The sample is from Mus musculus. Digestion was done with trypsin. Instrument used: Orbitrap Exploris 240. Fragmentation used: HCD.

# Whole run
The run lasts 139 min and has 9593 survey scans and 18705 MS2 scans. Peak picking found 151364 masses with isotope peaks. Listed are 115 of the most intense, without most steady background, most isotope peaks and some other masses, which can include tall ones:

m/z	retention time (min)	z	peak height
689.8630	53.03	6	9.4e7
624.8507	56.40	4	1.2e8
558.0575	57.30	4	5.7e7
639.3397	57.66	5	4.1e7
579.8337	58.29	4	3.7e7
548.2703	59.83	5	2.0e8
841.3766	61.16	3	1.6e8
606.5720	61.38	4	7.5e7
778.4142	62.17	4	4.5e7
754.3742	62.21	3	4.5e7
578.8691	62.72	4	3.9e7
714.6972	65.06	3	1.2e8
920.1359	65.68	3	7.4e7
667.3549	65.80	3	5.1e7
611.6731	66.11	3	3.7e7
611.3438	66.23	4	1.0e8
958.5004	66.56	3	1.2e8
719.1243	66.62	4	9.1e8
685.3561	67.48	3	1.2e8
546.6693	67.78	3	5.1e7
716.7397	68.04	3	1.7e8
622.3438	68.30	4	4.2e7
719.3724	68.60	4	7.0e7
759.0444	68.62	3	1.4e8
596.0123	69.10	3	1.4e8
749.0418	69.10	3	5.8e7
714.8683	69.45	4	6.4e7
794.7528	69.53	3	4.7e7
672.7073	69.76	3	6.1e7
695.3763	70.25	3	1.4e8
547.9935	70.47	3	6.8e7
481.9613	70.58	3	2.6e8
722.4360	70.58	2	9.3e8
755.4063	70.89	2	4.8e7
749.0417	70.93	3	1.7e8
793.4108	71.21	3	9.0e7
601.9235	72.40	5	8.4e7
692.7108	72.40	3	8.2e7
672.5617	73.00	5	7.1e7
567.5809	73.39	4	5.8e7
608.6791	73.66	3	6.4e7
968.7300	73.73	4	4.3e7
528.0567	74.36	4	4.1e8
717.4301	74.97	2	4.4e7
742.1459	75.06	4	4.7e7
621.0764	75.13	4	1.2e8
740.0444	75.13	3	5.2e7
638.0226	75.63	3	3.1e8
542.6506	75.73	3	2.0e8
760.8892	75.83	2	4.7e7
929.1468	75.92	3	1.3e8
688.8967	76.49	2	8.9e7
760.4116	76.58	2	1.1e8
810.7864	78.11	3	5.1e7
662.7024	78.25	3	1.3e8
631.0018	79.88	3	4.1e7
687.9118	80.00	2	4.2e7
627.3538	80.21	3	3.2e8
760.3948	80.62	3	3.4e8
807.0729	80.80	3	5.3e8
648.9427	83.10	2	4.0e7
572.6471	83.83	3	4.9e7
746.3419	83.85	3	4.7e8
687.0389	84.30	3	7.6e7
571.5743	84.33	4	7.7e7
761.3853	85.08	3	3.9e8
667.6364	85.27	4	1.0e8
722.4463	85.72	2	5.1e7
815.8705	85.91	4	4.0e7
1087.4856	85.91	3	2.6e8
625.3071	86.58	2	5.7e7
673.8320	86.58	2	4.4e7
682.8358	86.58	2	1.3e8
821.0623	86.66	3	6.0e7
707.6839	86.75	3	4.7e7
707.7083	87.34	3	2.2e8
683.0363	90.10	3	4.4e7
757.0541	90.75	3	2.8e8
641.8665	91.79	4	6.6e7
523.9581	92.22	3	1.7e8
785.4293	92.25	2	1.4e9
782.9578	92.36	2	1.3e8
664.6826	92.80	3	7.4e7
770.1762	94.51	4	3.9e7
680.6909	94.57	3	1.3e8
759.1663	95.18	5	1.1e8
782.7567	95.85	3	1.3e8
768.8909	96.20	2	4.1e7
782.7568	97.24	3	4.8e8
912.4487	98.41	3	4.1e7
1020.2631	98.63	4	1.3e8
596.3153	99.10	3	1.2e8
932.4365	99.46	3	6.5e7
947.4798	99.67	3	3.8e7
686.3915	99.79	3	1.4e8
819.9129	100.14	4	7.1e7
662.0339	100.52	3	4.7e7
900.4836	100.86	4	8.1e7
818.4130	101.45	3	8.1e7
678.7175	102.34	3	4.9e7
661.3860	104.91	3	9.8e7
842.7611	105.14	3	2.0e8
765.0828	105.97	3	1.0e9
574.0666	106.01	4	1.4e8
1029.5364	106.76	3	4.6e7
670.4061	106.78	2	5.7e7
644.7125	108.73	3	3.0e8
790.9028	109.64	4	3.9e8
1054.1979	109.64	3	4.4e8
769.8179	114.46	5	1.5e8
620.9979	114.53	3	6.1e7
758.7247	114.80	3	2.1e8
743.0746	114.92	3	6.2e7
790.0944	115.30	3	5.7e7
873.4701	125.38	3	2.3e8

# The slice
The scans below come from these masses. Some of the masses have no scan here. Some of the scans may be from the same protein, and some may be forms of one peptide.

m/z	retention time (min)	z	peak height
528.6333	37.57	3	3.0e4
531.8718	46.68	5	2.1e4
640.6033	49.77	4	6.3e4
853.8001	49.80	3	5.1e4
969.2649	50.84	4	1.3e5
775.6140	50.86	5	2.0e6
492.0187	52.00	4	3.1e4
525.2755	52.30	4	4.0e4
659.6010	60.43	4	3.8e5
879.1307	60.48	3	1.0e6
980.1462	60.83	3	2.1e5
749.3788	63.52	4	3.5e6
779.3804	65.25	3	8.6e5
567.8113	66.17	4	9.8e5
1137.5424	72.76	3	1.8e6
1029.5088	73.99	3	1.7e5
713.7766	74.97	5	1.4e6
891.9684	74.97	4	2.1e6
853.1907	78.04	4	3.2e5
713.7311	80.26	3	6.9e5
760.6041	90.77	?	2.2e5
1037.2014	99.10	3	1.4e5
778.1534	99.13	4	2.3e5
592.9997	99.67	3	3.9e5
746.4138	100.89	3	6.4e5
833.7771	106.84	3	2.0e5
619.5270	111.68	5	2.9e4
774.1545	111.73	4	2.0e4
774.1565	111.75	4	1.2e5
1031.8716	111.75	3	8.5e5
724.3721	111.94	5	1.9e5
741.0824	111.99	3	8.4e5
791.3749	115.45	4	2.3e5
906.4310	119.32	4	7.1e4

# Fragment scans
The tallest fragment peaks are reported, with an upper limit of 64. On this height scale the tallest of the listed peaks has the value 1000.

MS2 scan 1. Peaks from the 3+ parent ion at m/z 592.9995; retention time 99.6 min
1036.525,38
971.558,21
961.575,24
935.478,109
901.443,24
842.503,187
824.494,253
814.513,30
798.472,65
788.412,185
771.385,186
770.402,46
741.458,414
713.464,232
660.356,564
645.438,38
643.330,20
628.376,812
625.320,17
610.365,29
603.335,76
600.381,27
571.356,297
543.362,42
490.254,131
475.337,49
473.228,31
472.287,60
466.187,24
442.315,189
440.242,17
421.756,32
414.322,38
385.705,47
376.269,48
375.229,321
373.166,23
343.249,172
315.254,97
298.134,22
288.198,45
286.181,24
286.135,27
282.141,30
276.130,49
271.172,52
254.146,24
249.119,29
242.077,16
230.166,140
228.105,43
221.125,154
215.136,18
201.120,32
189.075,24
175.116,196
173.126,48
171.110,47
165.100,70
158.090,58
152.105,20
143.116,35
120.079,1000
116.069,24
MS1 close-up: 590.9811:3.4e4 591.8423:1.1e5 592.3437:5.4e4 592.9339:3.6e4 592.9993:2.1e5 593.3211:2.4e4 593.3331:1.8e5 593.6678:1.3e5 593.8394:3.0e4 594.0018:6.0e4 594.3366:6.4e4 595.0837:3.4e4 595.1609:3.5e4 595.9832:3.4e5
Explained peaks:
ion	m/z
immonium F	120.079
GL-28 internal	143.116
y1-17	158.090
GL internal	171.110
SL-28 internal	173.126
y1	175.116
SL internal	201.120
LT internal	215.136
TF-28 internal	221.125
cleaved tag	230.166
TF internal	249.119
y2-17	271.172
FQ internal	276.130
VEG internal	286.135
y2	288.198
a1	315.254
b1	343.249
GLDS internal	373.166
y3	375.229
y7-18(2+)	385.705
a2	414.322
b2	442.315
y4-17	473.228
y4	490.254
a3	543.362
b3	571.356
a4	600.381
y5	603.335
b4-18	610.365
b4	628.376
y6-17	643.330
y6	660.356
a5	713.464
b5	741.458
y7-18	770.402
y7-17	771.385
y7	788.412
a6	814.513
b6-18	824.494
b6	842.503
y8	935.478
b7-18	971.558
y9	1036.525
Peptide call: (+229.16)-IVEGLTFQGLDSLR (99%)
Protein: Leucine-rich repeats and immunoglobulin-like domains protein 2 (Lrig2, Q52KR2)

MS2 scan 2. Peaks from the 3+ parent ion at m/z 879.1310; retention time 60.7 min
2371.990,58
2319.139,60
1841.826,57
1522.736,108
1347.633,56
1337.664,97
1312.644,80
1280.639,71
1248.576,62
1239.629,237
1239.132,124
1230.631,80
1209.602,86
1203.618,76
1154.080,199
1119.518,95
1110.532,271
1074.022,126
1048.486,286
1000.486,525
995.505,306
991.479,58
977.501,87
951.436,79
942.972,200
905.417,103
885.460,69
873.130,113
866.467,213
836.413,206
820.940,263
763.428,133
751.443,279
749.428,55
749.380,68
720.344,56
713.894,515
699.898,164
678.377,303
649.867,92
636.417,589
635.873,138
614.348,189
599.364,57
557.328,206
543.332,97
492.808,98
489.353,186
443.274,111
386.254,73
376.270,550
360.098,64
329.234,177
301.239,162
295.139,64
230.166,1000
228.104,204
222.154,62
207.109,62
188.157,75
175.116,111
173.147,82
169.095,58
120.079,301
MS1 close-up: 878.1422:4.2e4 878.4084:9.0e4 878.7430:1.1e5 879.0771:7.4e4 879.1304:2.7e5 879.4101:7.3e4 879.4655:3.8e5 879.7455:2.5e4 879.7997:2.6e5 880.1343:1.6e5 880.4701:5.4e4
Explained peaks:
ion	m/z
immonium F	120.079
cleaved tag	230.166
a1	301.239
b1	329.234
DED internal	360.098
y1	376.270
b2	386.254
b3	443.274
y2	489.353
b6(2+)	492.808
b7(2+)	557.328
GPSK(+229.16) internal	599.364
b9(2+)	614.348
y3	636.417
b10(2+)	649.867
b11(2+)	678.377
b12(2+)	713.894
y4	751.443
b13(2+)	763.428
b14(2+)	820.940
y5	866.467
prec-18(3+)	873.130
b15(2+)	885.460
b16(2+)	942.972
y6-18	977.501
b17-18(2+)	991.479
y6	995.505
b17(2+)	1000.486
b18(2+)	1074.022
y7	1110.532
y19(2+)	1154.080
y8	1209.602
y9	1280.639
y10	1337.664
y13	1522.736
Peptide call: (+229.16)-VGGPSK(+229.16)EGGAGAVDEDDFIK(+229.16) (99%)
Protein: CLIP-associating protein 2 (Clasp2, Q8BRT1)

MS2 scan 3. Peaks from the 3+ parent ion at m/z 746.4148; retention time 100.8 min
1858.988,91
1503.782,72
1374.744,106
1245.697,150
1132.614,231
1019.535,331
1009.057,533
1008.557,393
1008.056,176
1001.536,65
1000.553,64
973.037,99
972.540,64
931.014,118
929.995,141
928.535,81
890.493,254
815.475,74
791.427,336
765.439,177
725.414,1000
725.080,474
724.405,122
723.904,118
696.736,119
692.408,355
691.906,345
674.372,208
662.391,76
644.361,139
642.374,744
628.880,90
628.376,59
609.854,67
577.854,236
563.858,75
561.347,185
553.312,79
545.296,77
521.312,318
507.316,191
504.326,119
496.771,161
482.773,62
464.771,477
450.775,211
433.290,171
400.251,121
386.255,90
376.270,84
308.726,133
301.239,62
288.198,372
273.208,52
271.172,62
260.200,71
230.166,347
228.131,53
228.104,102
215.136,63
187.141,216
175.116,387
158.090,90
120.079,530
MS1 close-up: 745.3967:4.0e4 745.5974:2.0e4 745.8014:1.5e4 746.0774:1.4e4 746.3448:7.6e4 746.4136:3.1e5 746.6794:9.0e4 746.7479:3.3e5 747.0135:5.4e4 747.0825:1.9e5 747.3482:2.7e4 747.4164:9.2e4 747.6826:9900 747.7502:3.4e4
Explained peaks:
ion	m/z
immonium F	120.079
y1-17	158.090
y1	175.116
cleaved tag	230.166
y2-17	271.172
y2	288.198
b4(2+)	496.771
y4	545.296
b5(2+)	553.312
b6(2+)	609.854
y5	644.361
b7(2+)	674.372
b8(2+)	723.904
b8(2+) 13C	724.405
prec-64(3+)	725.080
prec-64(3+) 13C	725.414
y6	791.427
y7	890.493
b4-64	928.535
y13(2+)	931.014
y8-18	1001.536
y8	1019.535
y9	1132.614
y10	1245.697
y11	1374.744
y12	1503.782
Peptide call: (+229.16)-M(+15.99)K(+229.16)EEIIEVFVQELR (99%)
Protein: Vasodilator-stimulated phosphoprotein (Vasp, P70460)

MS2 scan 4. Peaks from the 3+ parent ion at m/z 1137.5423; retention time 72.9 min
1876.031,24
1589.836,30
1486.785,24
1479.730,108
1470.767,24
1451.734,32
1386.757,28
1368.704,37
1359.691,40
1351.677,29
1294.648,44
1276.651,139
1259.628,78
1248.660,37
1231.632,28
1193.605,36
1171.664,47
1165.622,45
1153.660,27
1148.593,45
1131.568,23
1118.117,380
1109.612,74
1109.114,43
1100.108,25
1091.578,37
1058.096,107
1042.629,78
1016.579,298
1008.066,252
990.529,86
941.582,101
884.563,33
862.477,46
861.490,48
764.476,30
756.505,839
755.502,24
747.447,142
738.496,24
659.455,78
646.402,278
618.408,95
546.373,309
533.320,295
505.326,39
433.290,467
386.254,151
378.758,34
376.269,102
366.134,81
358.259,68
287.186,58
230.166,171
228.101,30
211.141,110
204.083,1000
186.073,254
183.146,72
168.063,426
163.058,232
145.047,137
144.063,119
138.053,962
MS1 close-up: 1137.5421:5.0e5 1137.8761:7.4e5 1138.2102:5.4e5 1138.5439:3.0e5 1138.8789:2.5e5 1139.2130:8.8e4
Explained peaks:
ion	m/z
oxonium HexNAc fragment	138.053
oxonium HexNAc fragment	144.063
oxonium HexNAc-2H2O	168.063
PL-28 internal	183.146
oxonium HexNAc-H2O	186.073
oxonium HexNAc	204.083
PL internal	211.141
cleaved tag	230.166
b1	287.186
a2	358.259
oxonium HexHexNAc	366.134
y1	376.269
y5(2+)	378.758
b2	386.254
y2	433.290
a3	505.326
b3	533.320
y3	546.373
a4	618.408
b4	646.402
y4	659.455
b5	747.447
y5	756.505
b6	861.490
y6	884.563
y7	941.582
b7	990.529
Y0(2+)	1016.579
y8	1042.629
b8	1091.578
Y1(2+)	1118.117
b9-17	1131.568
b9	1148.593
y9-18	1153.660
a10	1248.660
b10-17	1259.628
b10	1276.651
y11	1386.757
b12	1486.785
Peptide call: (+229.16)-GVFITNETGQPLIGK(+229.16) with an N-glycan of about 1378 Da, composition not settled (90%)
Protein: Lysosomal alpha-glucosidase (Gaa, P70699)

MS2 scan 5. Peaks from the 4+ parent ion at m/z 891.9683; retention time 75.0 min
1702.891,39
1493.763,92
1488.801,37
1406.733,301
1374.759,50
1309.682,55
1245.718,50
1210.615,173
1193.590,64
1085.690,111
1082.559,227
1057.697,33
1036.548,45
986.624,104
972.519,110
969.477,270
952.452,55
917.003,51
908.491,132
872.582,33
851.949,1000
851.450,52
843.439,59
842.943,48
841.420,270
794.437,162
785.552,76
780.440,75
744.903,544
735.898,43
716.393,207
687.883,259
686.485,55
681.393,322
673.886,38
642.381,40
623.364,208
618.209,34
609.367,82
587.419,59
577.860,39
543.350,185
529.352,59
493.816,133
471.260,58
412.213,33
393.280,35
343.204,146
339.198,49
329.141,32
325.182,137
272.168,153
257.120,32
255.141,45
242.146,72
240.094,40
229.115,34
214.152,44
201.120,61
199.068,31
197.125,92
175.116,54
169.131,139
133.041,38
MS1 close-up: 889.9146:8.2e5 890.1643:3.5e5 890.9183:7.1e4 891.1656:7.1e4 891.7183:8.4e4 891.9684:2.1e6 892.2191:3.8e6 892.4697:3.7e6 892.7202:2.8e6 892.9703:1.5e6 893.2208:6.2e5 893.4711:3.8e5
Explained peaks:
ion	m/z
immonium C(cam)	133.041
PV-28 internal	169.131
y1	175.116
PV internal	197.125
DL-28 internal	201.120
LQ-28 internal	214.152
DL internal	229.115
LQ internal	242.146
y2-17	255.141
QQ internal	257.120
y2	272.168
PVQ internal	325.182
GGVD internal	329.141
PLQ internal	339.198
y3	343.204
b3(2+)	393.280
QSPV internal	412.213
y4	471.260
b5(2+)	493.816
b6(2+)	543.350
b1	587.419
b7(2+)	623.364
y6	681.393
b2	686.485
b8(2+)	687.883
b9(2+)	716.393
b10-18(2+)	735.898
b10(2+)	744.903
b3	785.552
b11(2+)	794.437
y7	841.420
b12-18(2+)	842.943
b12-17(2+)	843.439
b12(2+)	851.949
b4	872.582
b13(2+)	908.491
y8-17	952.452
y8	969.477
b14(2+)	972.519
b5	986.624
b15(2+)	1036.548
a6	1057.697
y9	1082.559
b6	1085.690
y10-17	1193.590
y10	1210.615
b7	1245.718
y11	1309.682
b8	1374.759
y12	1406.733
b10	1488.801
y13	1493.763
b12	1702.891
Peptide call: (+229.16)-K(+229.16)VVSNVC(+57.02)EGGVDLQQSPVQLQC(+57.02)PLQAPR (99%)
Protein: VPS10 domain-containing receptor SorCS2 (Sorcs2, Q9EPR5)

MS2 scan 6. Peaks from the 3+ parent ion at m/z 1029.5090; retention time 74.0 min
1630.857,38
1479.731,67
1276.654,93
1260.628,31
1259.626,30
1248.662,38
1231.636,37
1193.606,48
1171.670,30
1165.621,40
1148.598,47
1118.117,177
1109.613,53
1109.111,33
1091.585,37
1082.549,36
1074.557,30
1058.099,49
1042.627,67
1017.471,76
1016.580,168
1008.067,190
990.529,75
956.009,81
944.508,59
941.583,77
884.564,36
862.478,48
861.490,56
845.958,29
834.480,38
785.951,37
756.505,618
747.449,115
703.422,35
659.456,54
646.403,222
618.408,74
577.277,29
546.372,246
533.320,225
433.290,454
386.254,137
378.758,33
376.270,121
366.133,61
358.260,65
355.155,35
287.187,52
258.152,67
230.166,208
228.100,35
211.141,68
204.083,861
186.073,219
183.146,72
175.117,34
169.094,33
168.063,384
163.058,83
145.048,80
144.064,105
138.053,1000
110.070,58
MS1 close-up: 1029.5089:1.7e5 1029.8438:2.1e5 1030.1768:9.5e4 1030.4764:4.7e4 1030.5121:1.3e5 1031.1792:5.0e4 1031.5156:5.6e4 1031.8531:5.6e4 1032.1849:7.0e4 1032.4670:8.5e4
Explained peaks:
ion	m/z
oxonium HexNAc fragment	138.053
oxonium HexNAc fragment	144.064
oxonium HexNAc-2H2O	168.063
PL-28 internal	183.146
oxonium HexNAc-H2O	186.073
oxonium HexNAc	204.083
PL internal	211.141
cleaved tag	230.166
b1	287.187
a2	358.260
oxonium HexHexNAc	366.133
y1	376.270
y5(2+)	378.758
b2	386.254
y2	433.290
b3	533.320
y3	546.372
a4	618.408
b4	646.403
y4	659.456
b5	747.449
y5	756.505
b6	861.490
y6	884.564
y7	941.583
b7	990.529
Y0(2+)	1016.580
y8	1042.627
b8-17	1074.557
b8	1091.585
Y1(2+)	1118.117
b9	1148.598
y9	1171.670
a10	1248.662
b10-17	1259.626
b10-17 13C	1260.628
b10	1276.654
Peptide call: (+229.16)-GVFITNETGQPLIGK(+229.16) with an N-glycan of about 1054 Da, composition not settled (90%)
Protein: Lysosomal alpha-glucosidase (Gaa, P70699)

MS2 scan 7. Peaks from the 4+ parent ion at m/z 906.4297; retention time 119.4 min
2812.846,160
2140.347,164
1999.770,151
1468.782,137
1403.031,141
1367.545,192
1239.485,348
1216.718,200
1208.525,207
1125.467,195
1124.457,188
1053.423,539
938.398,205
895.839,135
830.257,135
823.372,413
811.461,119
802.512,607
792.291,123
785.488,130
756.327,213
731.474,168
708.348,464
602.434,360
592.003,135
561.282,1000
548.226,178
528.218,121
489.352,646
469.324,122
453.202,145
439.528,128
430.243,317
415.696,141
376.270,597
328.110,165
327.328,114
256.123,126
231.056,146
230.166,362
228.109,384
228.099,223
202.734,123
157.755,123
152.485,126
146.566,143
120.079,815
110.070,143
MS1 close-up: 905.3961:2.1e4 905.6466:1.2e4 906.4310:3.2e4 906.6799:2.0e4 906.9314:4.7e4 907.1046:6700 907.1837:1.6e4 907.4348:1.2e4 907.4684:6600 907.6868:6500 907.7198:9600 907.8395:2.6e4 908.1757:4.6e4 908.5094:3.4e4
Explained peaks:
ion	m/z
immonium H	110.070
immonium F	120.079
cleaved tag	230.166
DD internal	231.056
PDD internal	328.110
y1	376.270
b2	430.243
SLDH internal	453.202
y2	489.352
PDDLS internal	528.218
b3	561.282
y3	602.434
b4	708.348
y4	731.474
y5-17	785.488
y5	802.512
b5	823.372
b6	938.398
b7	1053.423
b8	1124.457
b8 13C	1125.467
y9	1216.718
b9	1239.485
b10	1367.545
Peptide call: (+229.16)-EAMFDDDADQFPDDLSLDHSDLVAELLK(+229.16) (99%)
Protein: CLIP-associating protein 2 (Clasp2, Q8BRT1)

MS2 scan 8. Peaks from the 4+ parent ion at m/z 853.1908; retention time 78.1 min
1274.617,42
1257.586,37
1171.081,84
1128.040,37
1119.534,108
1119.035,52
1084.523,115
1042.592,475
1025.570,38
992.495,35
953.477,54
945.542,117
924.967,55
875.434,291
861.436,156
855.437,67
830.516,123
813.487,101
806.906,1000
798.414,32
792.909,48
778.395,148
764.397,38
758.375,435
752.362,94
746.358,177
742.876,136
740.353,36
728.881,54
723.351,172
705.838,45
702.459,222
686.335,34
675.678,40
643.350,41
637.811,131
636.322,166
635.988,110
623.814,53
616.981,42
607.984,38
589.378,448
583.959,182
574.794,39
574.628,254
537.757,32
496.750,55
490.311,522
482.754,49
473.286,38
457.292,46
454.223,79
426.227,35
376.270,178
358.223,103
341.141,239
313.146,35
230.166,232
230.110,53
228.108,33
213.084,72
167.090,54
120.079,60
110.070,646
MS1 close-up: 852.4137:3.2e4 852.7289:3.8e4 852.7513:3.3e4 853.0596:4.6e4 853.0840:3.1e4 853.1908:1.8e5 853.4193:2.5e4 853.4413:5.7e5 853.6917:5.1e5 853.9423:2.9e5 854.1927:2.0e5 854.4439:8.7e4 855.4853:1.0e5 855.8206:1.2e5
Explained peaks:
ion	m/z
immonium H	110.070
immonium F	120.079
PD internal	213.084
cleaved tag	230.166
PDQ internal	341.141
b1	358.223
y1	376.270
LPDQ internal	454.223
b2	457.292
y2-17	473.286
y2	490.311
b7(2+)	537.757
b14(3+)	583.959
y3	589.378
b15(3+)	616.981
b16(3+)	635.988
b16(3+) 13C	636.322
b9(2+)	637.811
b4	643.350
b10(2+)	686.335
y4	702.459
b18(3+)	723.351
b11(2+)	742.876
b19(3+)	752.362
b5	758.375
b12(2+)	778.395
b13(2+)	806.906
y5-17	813.487
y5	830.516
b14(2+)	875.434
b15(2+)	924.967
y6	945.542
b16(2+)	953.477
y7-17	1025.570
y7	1042.592
b18(2+)	1084.523
b19-18(2+)	1119.035
b19-17(2+)	1119.534
b19(2+)	1128.040
b9-17	1257.586
b9	1274.617
Peptide call: (+229.16)-QVGEDC(+57.02)RTVPLAGHVGFDSLPDQLVNK(+229.16) (99%)
Protein: Septin-6 (Septin6, Q9R1T4)

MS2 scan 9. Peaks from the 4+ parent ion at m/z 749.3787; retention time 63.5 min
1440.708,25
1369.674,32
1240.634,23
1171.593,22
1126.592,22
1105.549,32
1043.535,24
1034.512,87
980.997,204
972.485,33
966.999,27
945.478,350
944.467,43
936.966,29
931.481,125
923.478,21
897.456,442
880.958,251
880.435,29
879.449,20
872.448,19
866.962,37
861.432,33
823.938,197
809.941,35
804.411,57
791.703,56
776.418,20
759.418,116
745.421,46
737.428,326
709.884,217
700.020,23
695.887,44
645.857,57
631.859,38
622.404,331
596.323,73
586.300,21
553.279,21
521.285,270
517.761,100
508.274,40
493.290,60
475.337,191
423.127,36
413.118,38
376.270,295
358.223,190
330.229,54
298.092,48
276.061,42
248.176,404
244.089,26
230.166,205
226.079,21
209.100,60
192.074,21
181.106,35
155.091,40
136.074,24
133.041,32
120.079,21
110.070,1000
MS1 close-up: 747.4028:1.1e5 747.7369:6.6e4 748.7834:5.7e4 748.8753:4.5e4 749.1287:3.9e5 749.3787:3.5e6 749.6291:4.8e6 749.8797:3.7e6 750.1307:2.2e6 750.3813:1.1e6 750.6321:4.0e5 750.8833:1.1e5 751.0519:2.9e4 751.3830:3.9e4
Explained peaks:
ion	m/z
immonium H	110.070
immonium F	120.079
immonium C(cam)	133.041
immonium Y	136.074
AH-28 internal	181.106
AH internal	209.100
EN-18 internal	226.079
cleaved tag	230.166
EN internal	244.089
C(+57.02)D internal	276.061
HC(+57.02) internal	298.092
y1	376.270
HC(+57.02)D internal	413.118
C(+57.02)DF internal	423.127
y2	475.337
y6(2+)	517.761
y7(2+)	553.279
b8-18(2+)	586.300
y3	622.404
y4	737.428
y5-18	879.449
y5-17	880.435
y5	897.456
b14(2+)	944.467
y6	1034.512
y7	1105.549
b8-18	1171.593
Peptide call: (+229.16)-ARQYPWGTVQVENEAHC(+57.02)DFVK(+229.16) selected as M+2 (90%)
Protein: Septin-6 (Septin6, Q9R1T4)

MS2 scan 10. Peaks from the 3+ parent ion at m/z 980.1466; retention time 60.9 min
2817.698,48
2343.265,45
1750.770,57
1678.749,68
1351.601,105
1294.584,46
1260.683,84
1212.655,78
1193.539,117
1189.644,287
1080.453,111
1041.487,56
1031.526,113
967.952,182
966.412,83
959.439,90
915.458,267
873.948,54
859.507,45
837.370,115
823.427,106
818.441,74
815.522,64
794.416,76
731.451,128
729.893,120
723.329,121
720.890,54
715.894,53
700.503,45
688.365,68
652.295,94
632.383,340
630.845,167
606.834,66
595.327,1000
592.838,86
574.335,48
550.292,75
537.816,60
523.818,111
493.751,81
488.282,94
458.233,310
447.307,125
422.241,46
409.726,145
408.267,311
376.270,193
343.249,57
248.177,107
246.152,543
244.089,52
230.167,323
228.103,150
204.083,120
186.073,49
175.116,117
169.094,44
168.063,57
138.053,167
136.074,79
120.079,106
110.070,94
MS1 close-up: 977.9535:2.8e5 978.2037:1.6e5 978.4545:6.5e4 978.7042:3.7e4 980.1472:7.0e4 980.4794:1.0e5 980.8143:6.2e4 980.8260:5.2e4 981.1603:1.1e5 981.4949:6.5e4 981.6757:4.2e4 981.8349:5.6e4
Explained peaks:
ion	m/z
immonium F	120.079
AP internal	169.094
y1	175.116
cleaved tag	230.167
NE internal	244.089
y2	246.152
b1	343.249
b3(2+)	408.267
b4(2+)	488.282
b5(2+)	537.816
b6(2+)	595.327
b7(2+)	630.845
y6	652.295
b2	700.503
b9-18(2+)	720.890
y7	723.329
b9(2+)	729.893
b10(2+)	794.416
b3	815.522
y8	837.370
y9	966.412
y10	1080.453
b6	1189.644
y11	1193.539
b7	1260.683
y12	1294.584
y13	1351.601
y16	1678.749
Peptide call: (+229.16)-IK(+229.16)DC(+57.02)VDAPTEGTLNENASFGDAR (99%)
Protein: Large neutral amino acids transporter small subunit 3 (Slc43a1, Q8BSM7)

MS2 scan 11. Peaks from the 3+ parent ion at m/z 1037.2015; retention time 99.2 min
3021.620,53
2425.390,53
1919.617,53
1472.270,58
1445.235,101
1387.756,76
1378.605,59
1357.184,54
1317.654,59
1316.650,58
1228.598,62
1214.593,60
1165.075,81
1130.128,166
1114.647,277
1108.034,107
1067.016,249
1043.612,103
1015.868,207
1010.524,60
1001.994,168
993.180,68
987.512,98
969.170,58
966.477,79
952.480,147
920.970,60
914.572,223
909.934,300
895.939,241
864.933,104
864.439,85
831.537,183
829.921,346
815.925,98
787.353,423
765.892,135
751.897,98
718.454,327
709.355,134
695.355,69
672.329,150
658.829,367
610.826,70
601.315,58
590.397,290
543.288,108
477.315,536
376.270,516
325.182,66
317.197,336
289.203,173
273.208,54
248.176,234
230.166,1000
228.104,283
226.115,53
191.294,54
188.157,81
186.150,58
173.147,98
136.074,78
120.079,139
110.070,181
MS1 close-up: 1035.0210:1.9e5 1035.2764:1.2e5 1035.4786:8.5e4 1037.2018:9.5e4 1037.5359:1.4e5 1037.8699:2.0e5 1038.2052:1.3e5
Explained peaks:
ion	m/z
cleaved tag	230.166
a1	289.203
b1	317.197
y1	376.270
y2	477.315
b3	543.288
y3	590.397
b7(2+)	601.315
b8(2+)	658.829
b4	672.329
b9(2+)	709.355
y4	718.454
b10(2+)	765.892
b5	787.353
b11(2+)	829.921
y5	831.537
b12(2+)	909.934
y6-64	914.572
b13(2+)	966.477
b14(2+)	1001.994
prec-64(3+)	1015.868
y7-64	1043.612
y8-64	1114.647
b8	1316.650
b8 13C	1317.654
y10-64	1387.756
Peptide call: (+229.16)-SPEEDGK(+229.16)DTLQC(+57.02)IAEM(+15.99)LQITK(+229.16) (99%)
Protein: Phosphatidylinositide phosphatase SAC2 (Inpp5f, Q8CDA1)

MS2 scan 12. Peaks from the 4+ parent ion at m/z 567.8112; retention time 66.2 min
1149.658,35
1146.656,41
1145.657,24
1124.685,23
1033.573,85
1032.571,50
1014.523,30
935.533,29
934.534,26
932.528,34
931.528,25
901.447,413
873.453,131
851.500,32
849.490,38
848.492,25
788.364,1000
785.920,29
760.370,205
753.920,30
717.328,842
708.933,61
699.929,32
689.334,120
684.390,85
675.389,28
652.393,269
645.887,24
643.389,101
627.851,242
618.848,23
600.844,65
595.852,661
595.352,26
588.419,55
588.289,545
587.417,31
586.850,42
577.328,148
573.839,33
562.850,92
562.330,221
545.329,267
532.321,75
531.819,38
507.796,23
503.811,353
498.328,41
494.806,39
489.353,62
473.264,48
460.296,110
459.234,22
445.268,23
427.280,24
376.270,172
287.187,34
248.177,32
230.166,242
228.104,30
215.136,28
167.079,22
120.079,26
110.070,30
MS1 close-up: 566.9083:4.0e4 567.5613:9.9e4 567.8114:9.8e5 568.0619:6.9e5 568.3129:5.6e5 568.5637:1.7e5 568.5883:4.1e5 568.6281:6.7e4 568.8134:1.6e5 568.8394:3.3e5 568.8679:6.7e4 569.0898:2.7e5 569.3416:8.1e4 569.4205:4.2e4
Explained peaks:
ion	m/z
LT internal	215.136
cleaved tag	230.166
b1	287.187
y1	376.270
a2	445.268
y4(2+)	460.296
b2	473.264
y5-18(2+)	494.806
y5(2+)	503.811
y6-64(2+)	545.329
y3	562.330
y6(2+)	577.328
b3	588.289
y7-64(2+)	595.852
y7-18(2+)	618.848
y7(2+)	627.851
y8-64(2+)	652.393
y8-18(2+)	675.389
y8(2+)	684.390
a4	689.334
b4	717.328
a5	760.370
b5	788.364
b12-18(2+)	873.453
b6	901.447
b7	1014.523
Peptide call: (+229.16)-GWDEALLTM(+15.99)SK(+229.16)GEK(+229.16) (99%)
Protein: Peptidyl-prolyl cis-trans isomerase FKBP3 (Fkbp3, Q62446)

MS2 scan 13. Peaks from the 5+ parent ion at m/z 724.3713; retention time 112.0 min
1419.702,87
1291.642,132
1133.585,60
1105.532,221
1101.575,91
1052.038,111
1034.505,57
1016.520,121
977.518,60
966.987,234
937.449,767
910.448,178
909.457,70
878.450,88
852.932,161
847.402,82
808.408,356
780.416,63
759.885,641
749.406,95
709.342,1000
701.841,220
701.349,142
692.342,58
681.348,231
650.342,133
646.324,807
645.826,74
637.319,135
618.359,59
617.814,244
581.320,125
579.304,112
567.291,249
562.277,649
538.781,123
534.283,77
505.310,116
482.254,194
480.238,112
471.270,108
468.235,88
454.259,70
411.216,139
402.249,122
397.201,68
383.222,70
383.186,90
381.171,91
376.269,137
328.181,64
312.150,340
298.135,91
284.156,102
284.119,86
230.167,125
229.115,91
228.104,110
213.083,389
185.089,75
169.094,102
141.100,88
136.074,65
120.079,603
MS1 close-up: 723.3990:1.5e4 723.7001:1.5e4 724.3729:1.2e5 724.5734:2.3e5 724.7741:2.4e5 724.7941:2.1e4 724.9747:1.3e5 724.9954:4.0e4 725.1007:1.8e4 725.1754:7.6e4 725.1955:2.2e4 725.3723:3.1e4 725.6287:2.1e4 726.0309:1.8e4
Explained peaks:
ion	m/z
immonium F	120.079
PA-28 internal	141.100
PA internal	169.094
PD-28 internal	185.089
PD internal	213.083
VE internal	229.115
cleaved tag	230.167
APD internal	284.119
EPA internal	298.135
PDV internal	312.150
VLD internal	328.181
PAPD internal	381.171
APDV internal	383.186
VEPA internal	397.201
b2	402.249
PDVV internal	411.216
PAPDV internal	480.238
PDVVA internal	482.254
a3	534.283
y7(2+)	538.781
b3	562.277
y8(2+)	567.291
PAPDVV internal	579.304
PDVVAV internal	581.320
y9(2+)	617.814
y10-18(2+)	637.319
y10(2+)	646.324
a4	681.348
y11-18(2+)	701.349
y11-17(2+)	701.841
b4	709.342
y12(2+)	759.885
a5	780.416
b5	808.408
y14(2+)	852.932
a6	909.457
y15(2+)	910.448
b6	937.449
y16(2+)	966.987
y17(2+)	1016.520
b7	1034.505
y18(2+)	1052.038
y19(2+)	1101.575
b8	1105.532
y8	1133.585
y10	1291.642
y11	1419.702
Peptide call: (+229.16)-TAC(+57.02)FVEPAPDVVAVLDSVVQGTGPAC(+57.02)ESK(+229.16)R (99%)
Protein: Plexin-D1 (Plxnd1, Q3UH93)

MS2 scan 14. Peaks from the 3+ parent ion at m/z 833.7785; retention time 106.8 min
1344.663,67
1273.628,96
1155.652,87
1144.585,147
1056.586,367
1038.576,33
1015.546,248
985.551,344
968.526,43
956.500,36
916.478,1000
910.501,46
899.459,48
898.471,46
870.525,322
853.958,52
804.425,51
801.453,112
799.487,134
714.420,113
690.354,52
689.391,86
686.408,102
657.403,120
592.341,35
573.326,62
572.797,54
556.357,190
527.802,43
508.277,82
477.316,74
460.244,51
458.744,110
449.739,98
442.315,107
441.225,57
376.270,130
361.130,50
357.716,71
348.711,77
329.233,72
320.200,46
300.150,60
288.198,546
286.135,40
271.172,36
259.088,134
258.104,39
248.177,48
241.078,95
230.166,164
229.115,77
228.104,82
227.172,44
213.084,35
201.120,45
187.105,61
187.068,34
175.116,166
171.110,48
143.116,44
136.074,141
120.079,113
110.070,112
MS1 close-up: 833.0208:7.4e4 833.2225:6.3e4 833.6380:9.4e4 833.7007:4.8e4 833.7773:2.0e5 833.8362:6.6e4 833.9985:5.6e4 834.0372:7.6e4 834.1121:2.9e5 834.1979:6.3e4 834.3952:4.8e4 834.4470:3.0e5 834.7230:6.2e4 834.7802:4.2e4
Explained peaks:
ion	m/z
AV-28 internal	143.116
AV internal	171.110
y1	175.116
AD internal	187.068
VE-28 internal	201.120
LL internal	227.172
VE internal	229.115
cleaved tag	230.166
EE-18 internal	241.078
ADA internal	258.104
EE internal	259.088
y2-17	271.172
VAD internal	286.135
y2	288.198
EAV internal	300.150
b1	329.233
TGSD internal	361.130
b2	442.315
y4	460.244
b3	556.357
y5	573.326
b4	657.403
y6	686.408
b5	714.420
y7	799.487
b6	801.453
y8	870.525
b7-18	898.471
b7-17	899.459
b7	916.478
y9-17	968.526
y9	985.551
b8	1015.546
y10-18	1038.576
y10	1056.586
b9	1144.585
y11	1155.652
b10	1273.628
b11	1344.663
Peptide call: (+229.16)-VLNTGSDVEEAVADALLLGDIR (99%)
Protein: CLIP-associating protein 2 (Clasp2, Q8BRT1)

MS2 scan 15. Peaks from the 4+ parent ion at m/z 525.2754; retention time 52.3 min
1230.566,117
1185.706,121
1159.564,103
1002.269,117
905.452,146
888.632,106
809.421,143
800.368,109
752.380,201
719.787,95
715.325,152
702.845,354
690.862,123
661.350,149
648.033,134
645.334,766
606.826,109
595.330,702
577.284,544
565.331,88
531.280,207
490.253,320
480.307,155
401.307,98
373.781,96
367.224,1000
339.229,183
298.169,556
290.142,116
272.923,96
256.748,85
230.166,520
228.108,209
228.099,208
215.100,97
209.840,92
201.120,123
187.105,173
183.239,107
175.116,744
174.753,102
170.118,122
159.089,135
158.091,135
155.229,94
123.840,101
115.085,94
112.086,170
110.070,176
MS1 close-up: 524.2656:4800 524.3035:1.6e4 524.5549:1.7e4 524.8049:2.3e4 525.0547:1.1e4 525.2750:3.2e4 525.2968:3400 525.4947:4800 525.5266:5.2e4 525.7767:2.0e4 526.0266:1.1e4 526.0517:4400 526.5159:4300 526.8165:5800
Explained peaks:
ion	m/z
immonium H	110.070
immonium R-17	112.086
y1-17	158.091
y1	175.116
DV-28 internal	187.105
SL internal	201.120
DV internal	215.100
cleaved tag	230.166
y2	290.142
b3(2+)	298.169
a1	339.229
b1	367.224
b2	480.307
y4	490.253
y9(2+)	531.280
y5	577.284
b3	595.330
y11(2+)	645.334
b9(2+)	661.350
y12(2+)	702.845
y13(2+)	752.380
b5	809.421
y8	905.452
y10-17	1159.564
Peptide call: (+229.16)-HLDVDLDRQSLSSIDR (99%)
Protein: Brefeldin A-inhibited guanine nucleotide-exchange protein 2 (Arfgef2, A2A5R2)

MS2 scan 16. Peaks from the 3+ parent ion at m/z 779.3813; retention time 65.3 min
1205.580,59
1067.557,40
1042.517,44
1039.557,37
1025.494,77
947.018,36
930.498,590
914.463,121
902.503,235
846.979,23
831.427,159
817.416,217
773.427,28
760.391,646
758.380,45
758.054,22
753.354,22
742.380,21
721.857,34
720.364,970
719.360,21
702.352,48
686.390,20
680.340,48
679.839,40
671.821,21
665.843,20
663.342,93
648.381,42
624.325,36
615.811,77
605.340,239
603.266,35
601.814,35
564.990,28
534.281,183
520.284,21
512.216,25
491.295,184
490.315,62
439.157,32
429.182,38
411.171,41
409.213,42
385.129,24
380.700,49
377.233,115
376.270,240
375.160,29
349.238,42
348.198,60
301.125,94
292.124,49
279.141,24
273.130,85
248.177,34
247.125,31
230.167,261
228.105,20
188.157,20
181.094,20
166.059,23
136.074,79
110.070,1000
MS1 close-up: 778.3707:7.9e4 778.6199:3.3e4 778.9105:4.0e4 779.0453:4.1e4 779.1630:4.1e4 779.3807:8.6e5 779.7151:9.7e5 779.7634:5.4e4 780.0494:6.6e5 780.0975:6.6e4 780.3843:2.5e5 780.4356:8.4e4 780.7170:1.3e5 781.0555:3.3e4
Explained peaks:
ion	m/z
immonium H	110.070
immonium Y	136.074
cleaved tag	230.167
HY-28 internal	273.130
YQ internal	292.124
HY internal	301.125
PIH internal	348.198
a1	349.238
y1	376.270
b1	377.233
y5(2+)	380.700
PGDD internal	385.129
HYQ internal	429.182
YQM(+15.99) internal	439.157
b2	490.315
y2	491.295
b7(2+)	534.281
b3	605.340
b8(2+)	615.811
y4	663.342
b9(2+)	679.839
b9(2+) 13C	680.340
b4-18	702.352
b4	720.364
y5-18	742.380
b10(2+)	753.354
y5	760.391
b5	817.416
y6	831.427
a6	902.503
y7-64	914.463
b6	930.498
a7	1039.557
y8-64	1042.517
b7	1067.557
y9-64	1205.580
Peptide call: (+229.16)-FIDDPIHYQM(+15.99)APGDDK(+229.16) (99%)
Protein: Solute carrier organic anion transporter family member 1C1 (Slco1c1, Q9ERB5)

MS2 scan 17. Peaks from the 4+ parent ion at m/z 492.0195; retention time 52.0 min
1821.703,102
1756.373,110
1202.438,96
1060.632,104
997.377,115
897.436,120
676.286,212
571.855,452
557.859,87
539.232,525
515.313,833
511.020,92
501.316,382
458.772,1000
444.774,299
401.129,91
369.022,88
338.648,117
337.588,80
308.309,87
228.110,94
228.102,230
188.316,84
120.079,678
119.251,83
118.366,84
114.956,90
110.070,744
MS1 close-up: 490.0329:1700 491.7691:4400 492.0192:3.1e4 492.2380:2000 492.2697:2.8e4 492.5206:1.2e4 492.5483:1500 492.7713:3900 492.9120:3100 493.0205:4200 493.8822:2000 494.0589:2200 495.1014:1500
Explained peaks:
ion	m/z
immonium H	110.070
immonium F	120.079
y5(2+)	338.648
b4(2+)	458.772
b5(2+)	515.313
y4	539.232
b6(2+)	571.855
y5	676.286
Peptide call: (+229.16)-AK(+229.16)EELIFHC(+57.02)GFR (90%)
Protein: Pre-rRNA-processing protein TSR1 homolog (Tsr1, Q5SWD9)

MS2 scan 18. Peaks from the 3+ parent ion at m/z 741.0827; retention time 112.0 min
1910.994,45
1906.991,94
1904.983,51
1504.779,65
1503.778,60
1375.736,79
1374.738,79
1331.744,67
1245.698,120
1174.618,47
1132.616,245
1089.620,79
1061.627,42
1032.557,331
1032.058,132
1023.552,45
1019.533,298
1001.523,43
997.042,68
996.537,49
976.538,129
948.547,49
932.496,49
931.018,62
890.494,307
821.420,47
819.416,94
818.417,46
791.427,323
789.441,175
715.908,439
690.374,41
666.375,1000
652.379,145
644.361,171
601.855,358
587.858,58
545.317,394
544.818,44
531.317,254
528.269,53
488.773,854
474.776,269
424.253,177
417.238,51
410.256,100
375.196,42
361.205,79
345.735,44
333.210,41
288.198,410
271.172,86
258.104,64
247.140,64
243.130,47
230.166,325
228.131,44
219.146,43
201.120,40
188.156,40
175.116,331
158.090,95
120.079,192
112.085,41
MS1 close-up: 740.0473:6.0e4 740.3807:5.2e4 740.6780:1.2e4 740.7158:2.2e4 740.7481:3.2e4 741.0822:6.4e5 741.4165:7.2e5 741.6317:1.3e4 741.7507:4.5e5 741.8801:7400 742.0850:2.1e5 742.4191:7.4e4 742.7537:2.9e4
Compared with scan 3, this peptide measures about 16.00 Da lighter. Recurring here: that scan's y6, y7, y8, y9, y10, y11, y12 and y13(2+). Shifted by that mass, divided by the ion's charge: scan 3's b4(2+) to 488.773, b5(2+) to 545.317, b6(2+) to 601.855, b7(2+) to 666.375, b8(2+) to 715.908.
Explained peaks:
ion	m/z
immonium R-17	112.085
immonium F	120.079
y1-17	158.090
y1	175.116
VF-28 internal	219.146
VQ internal	228.131
cleaved tag	230.166
EI internal	243.130
VF internal	247.140
QE internal	258.104
y2-17	271.172
y2	288.198
a1	333.210
b1	361.205
FVQ internal	375.196
y3	417.238
b3(2+)	424.253
b4(2+)	488.773
y4-17	528.269
b5(2+)	545.317
b6(2+)	601.855
y5	644.361
b7(2+)	666.375
b8(2+)	715.908
b9(2+)	789.441
y6	791.427
y7	890.494
y13(2+)	931.018
a4	948.547
b4	976.538
y8-18	1001.523
y8	1019.533
a5	1061.627
b5	1089.620
y9	1132.616
y10	1245.698
b7	1331.744
y11	1374.738
y11 13C	1375.736
y12	1503.778
y12 13C	1504.779
Peptide call: (+229.16)-MK(+229.16)EEIIEVFVQELR (99%)
Protein: Vasodilator-stimulated phosphoprotein (Vasp, P70460)

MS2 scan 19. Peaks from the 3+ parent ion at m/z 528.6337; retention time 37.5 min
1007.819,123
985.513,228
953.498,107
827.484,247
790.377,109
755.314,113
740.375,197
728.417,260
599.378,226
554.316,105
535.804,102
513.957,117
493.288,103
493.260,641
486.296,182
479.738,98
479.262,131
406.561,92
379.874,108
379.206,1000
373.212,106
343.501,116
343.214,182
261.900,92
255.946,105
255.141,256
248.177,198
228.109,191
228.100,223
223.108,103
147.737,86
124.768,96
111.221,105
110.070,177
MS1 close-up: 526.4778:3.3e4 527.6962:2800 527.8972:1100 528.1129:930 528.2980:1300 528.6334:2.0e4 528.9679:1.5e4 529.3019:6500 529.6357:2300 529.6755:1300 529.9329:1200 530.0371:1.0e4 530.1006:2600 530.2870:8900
Explained peaks:
ion	m/z
y2-17	255.141
y3	373.212
b5(2+)	379.206
y4	486.296
b7(2+)	493.260
b3-17	554.316
y5	599.378
y6	728.417
b5-17	740.375
y7	827.484
b7	985.513
Peptide call: (+229.16)-RANADVEIITPR (90%)
Protein: Phospholipid phosphatase-related protein type 4 (Plppr4, Q7TME0)

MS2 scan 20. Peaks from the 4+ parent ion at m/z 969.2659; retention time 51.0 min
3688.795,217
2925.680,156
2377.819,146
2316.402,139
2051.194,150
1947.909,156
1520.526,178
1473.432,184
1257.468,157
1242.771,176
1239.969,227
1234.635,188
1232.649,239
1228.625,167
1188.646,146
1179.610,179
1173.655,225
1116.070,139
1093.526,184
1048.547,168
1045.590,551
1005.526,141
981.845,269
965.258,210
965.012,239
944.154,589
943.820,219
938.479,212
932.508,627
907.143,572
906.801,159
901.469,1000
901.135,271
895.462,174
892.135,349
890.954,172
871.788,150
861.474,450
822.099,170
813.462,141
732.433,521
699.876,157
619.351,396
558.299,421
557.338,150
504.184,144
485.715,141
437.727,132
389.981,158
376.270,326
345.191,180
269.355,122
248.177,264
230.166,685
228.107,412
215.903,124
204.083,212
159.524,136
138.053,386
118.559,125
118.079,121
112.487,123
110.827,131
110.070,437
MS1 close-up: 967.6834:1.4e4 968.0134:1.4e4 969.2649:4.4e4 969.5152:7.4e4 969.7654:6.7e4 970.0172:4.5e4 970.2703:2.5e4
Explained peaks:
ion	m/z
immonium H	110.070
cleaved tag	230.166
b1	345.191
y1	376.270
b3	558.299
y3	619.351
b9(2+)	699.876
y4	732.433
y5	861.474
b21(3+)	901.135
y6	932.508
b22(3+)	943.820
b22(3+) 13C	944.154
prec-17(4+)	965.012
prec-17(4+) 13C	965.258
y7	1045.590
y8	1173.655
y19-17(2+)	1179.610
Peptide call: (+229.16)-DVNPGAK(+229.16)EETPGQRPVVTETHQLAELNEK(+229.16) (90%)
Protein: Serine/arginine repetitive matrix protein 2 (Srrm2, Q8BTI8)

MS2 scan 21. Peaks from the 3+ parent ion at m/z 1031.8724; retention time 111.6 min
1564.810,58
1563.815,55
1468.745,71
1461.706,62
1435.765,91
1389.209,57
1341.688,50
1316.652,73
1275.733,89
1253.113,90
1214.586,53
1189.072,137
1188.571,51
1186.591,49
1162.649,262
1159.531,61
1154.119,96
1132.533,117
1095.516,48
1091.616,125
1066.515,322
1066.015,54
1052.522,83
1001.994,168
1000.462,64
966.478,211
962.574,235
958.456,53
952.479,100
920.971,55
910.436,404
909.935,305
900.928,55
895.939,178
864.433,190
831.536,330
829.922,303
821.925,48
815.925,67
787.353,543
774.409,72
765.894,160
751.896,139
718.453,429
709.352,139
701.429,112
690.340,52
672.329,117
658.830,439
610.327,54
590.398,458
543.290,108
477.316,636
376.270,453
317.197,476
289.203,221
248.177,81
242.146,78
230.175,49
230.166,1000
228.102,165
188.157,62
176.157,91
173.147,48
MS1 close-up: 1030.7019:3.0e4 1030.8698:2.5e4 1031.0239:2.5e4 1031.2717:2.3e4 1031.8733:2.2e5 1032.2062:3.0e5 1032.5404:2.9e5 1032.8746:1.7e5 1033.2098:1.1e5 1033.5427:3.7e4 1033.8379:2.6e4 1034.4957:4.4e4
Relative to scan 11, this peptide measures about 15.99 Da lighter. Recurring here: that scan's b12(2+), b13(2+), b14(2+), y1, y2, y3, y4 and y5.
Explained peaks:
ion	m/z
cleaved tag	230.166
LQ internal	242.146
a1	289.203
b1	317.197
y1	376.270
y2	477.316
b3	543.290
y3	590.398
b8(2+)	658.830
b4	672.329
y4-17	701.429
b9(2+)	709.352
y4	718.453
b10(2+)	765.894
b5	787.353
b11(2+)	829.922
y5	831.536
b12-18(2+)	900.928
b12(2+)	909.935
b12(2+) 13C	910.436
y6	962.574
b13(2+)	966.478
b14(2+)	1001.994
b15(2+)	1066.515
y7	1091.616
y16(2+)	1154.119
y8	1162.649
b17(2+)	1188.571
b17(2+) 13C	1189.072
y9	1275.733
b8	1316.652
y20(2+)	1389.209
y10	1435.765
y11	1563.815
y11 13C	1564.810
Peptide call: (+229.16)-SPEEDGK(+229.16)DTLQC(+57.02)IAEMLQITK(+229.16) (99%)
Protein: Phosphatidylinositide phosphatase SAC2 (Inpp5f, Q8CDA1)

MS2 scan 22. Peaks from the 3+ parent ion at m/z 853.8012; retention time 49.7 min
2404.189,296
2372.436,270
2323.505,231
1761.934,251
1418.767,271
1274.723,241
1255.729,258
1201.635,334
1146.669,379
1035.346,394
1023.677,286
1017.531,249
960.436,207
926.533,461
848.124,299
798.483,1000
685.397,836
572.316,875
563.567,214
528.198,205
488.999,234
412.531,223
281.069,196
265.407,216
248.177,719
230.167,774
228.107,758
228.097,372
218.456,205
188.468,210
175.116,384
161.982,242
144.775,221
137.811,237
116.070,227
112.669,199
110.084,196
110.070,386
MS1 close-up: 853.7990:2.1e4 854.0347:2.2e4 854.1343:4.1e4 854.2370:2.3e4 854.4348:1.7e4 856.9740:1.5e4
Explained peaks:
ion	m/z
y1	175.116
cleaved tag	230.167
b4	572.316
b5	685.397
b6	798.483
prec-17(3+)	848.124
b7	926.533
y9	1146.669
y10	1274.723
y12	1418.767
y15	1761.934
Peptide call: (+229.16)-AAAELLQSQGSQAGGSQTLK(+229.16)R (90%)
Protein: Septin-6 (Septin6, Q9R1T4)

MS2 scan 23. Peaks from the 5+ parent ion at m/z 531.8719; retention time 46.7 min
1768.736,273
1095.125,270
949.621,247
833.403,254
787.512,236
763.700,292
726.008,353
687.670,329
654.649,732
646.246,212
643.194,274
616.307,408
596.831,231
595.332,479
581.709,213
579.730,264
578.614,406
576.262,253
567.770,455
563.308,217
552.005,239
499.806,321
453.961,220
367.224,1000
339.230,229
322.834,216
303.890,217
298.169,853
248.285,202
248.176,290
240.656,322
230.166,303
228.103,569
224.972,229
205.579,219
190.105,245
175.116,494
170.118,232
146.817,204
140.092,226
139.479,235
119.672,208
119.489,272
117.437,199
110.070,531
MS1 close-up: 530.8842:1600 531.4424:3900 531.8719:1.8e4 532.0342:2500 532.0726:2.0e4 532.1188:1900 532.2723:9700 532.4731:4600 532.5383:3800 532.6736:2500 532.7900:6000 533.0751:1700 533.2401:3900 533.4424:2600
Relative to scan 15, the neutral mass is about 557.25 Da heavier. Shared peaks include that scan's b1, b3, b3(2+) and y1.
Explained peaks:
ion	m/z
immonium H	110.070
y1	175.116
cleaved tag	230.166
b2(2+)	240.656
b3(2+)	298.169
a1	339.230
b1	367.224
y10(2+)	567.770
y5	576.262
y15(3+)	578.614
b3	595.332
y16(3+)	616.307
y17(3+)	654.649
y18(3+)	687.670
y19(3+)	726.008
y20(3+)	763.700
Peptide call: (+229.16)-HLDVDLDRQSLSSIDRNASER (90%)
Protein: Brefeldin A-inhibited guanine nucleotide-exchange protein 2 (Arfgef2, A2A5R2)

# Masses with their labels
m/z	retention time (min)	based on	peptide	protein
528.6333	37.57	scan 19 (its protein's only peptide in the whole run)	(+229.16)-RANADVEIITPR	Plppr4 (rests on one peptide)
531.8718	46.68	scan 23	(+229.16)-HLDVDLDRQSLSSIDRNASER	Arfgef2
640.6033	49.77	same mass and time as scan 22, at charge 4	(+229.16)-AAAELLQSQGSQAGGSQTLK(+229.16)R	Septin6
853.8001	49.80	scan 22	(+229.16)-AAAELLQSQGSQAGGSQTLK(+229.16)R	Septin6
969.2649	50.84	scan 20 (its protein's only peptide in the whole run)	(+229.16)-DVNPGAK(+229.16)EETPGQRPVVTETHQLAELNEK(+229.16)	Srrm2 (rests on one peptide)
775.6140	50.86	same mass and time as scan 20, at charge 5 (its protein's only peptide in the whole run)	(+229.16)-DVNPGAK(+229.16)EETPGQRPVVTETHQLAELNEK(+229.16)	Srrm2 (rests on one peptide)
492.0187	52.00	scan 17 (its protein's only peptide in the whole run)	(+229.16)-AK(+229.16)EELIFHC(+57.02)GFR	Tsr1 (rests on one peptide)
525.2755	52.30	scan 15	(+229.16)-HLDVDLDRQSLSSIDR	Arfgef2
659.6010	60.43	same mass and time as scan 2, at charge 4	(+229.16)-VGGPSK(+229.16)EGGAGAVDEDDFIK(+229.16)	Clasp2
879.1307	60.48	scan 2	(+229.16)-VGGPSK(+229.16)EGGAGAVDEDDFIK(+229.16)	Clasp2
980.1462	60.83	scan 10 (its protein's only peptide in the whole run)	(+229.16)-IK(+229.16)DC(+57.02)VDAPTEGTLNENASFGDAR	Slc43a1 (rests on one peptide)
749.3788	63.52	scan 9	(+229.16)-ARQYPWGTVQVENEAHC(+57.02)DFVK(+229.16) selected as M+2	Septin6
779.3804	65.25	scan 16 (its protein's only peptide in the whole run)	(+229.16)-FIDDPIHYQM(+15.99)APGDDK(+229.16)	Slco1c1 (rests on one peptide)
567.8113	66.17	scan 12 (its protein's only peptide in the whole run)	(+229.16)-GWDEALLTM(+15.99)SK(+229.16)GEK(+229.16)	Fkbp3 (rests on one peptide)
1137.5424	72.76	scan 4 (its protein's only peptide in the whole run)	(+229.16)-GVFITNETGQPLIGK(+229.16) with an N-glycan of about 1378 Da, composition not settled	Gaa (rests on one peptide)
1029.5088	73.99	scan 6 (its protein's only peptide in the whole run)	(+229.16)-GVFITNETGQPLIGK(+229.16) carrying about 1054 Da of N-glycan of unsettled composition	Gaa (rests on one peptide)
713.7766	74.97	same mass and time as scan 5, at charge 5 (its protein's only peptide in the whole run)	(+229.16)-K(+229.16)VVSNVC(+57.02)EGGVDLQQSPVQLQC(+57.02)PLQAPR	Sorcs2 (rests on one peptide)
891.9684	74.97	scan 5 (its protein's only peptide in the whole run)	(+229.16)-K(+229.16)VVSNVC(+57.02)EGGVDLQQSPVQLQC(+57.02)PLQAPR	Sorcs2 (rests on one peptide)
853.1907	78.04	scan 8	(+229.16)-QVGEDC(+57.02)RTVPLAGHVGFDSLPDQLVNK(+229.16)	Septin6
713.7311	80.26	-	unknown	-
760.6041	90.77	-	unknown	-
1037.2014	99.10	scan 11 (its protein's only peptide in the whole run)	(+229.16)-SPEEDGK(+229.16)DTLQC(+57.02)IAEM(+15.99)LQITK(+229.16)	Inpp5f (rests on one peptide)
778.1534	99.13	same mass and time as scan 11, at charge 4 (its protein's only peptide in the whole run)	(+229.16)-SPEEDGK(+229.16)DTLQC(+57.02)IAEM(+15.99)LQITK(+229.16)	Inpp5f (rests on one peptide)
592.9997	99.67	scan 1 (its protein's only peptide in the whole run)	(+229.16)-IVEGLTFQGLDSLR	Lrig2 (rests on one peptide)
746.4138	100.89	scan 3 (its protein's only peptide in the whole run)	(+229.16)-M(+15.99)K(+229.16)EEIIEVFVQELR	Vasp (rests on one peptide)
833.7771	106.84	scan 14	(+229.16)-VLNTGSDVEEAVADALLLGDIR	Clasp2
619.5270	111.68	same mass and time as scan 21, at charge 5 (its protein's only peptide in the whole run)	(+229.16)-SPEEDGK(+229.16)DTLQC(+57.02)IAEMLQITK(+229.16)	Inpp5f (rests on one peptide)
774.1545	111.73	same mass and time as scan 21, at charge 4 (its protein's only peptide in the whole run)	(+229.16)-SPEEDGK(+229.16)DTLQC(+57.02)IAEMLQITK(+229.16)	Inpp5f (rests on one peptide)
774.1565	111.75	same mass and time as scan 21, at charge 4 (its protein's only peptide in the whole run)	(+229.16)-SPEEDGK(+229.16)DTLQC(+57.02)IAEMLQITK(+229.16)	Inpp5f (rests on one peptide)
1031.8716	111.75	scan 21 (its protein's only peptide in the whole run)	(+229.16)-SPEEDGK(+229.16)DTLQC(+57.02)IAEMLQITK(+229.16)	Inpp5f (rests on one peptide)
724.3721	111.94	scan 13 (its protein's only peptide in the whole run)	(+229.16)-TAC(+57.02)FVEPAPDVVAVLDSVVQGTGPAC(+57.02)ESK(+229.16)R	Plxnd1 (rests on one peptide)
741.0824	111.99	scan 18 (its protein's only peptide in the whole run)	(+229.16)-MK(+229.16)EEIIEVFVQELR	Vasp (rests on one peptide)
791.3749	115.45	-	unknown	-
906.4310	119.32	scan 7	(+229.16)-EAMFDDDADQFPDDLSLDHSDLVAELLK(+229.16)	Clasp2

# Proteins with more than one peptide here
- Scans 2, 7 and 14: 3 peptides of CLIP-associating protein 2 (Clasp2, Q8BRT1). These scans cover residues 59-78, 576-597 and 1030-1057 of its 1286 residues.
- Scans 8, 9 and 22: 3 peptides of Septin-6 (Septin6, Q9R1T4). These scans cover residues 9-35, 253-273 and 401-421 of its 434 residues.
- Scans 15 and 23: 2 peptides of Brefeldin A-inhibited guanine nucleotide-exchange protein 2 (Arfgef2, A2A5R2). These scans cover residues 1509-1529 of its 1792 residues.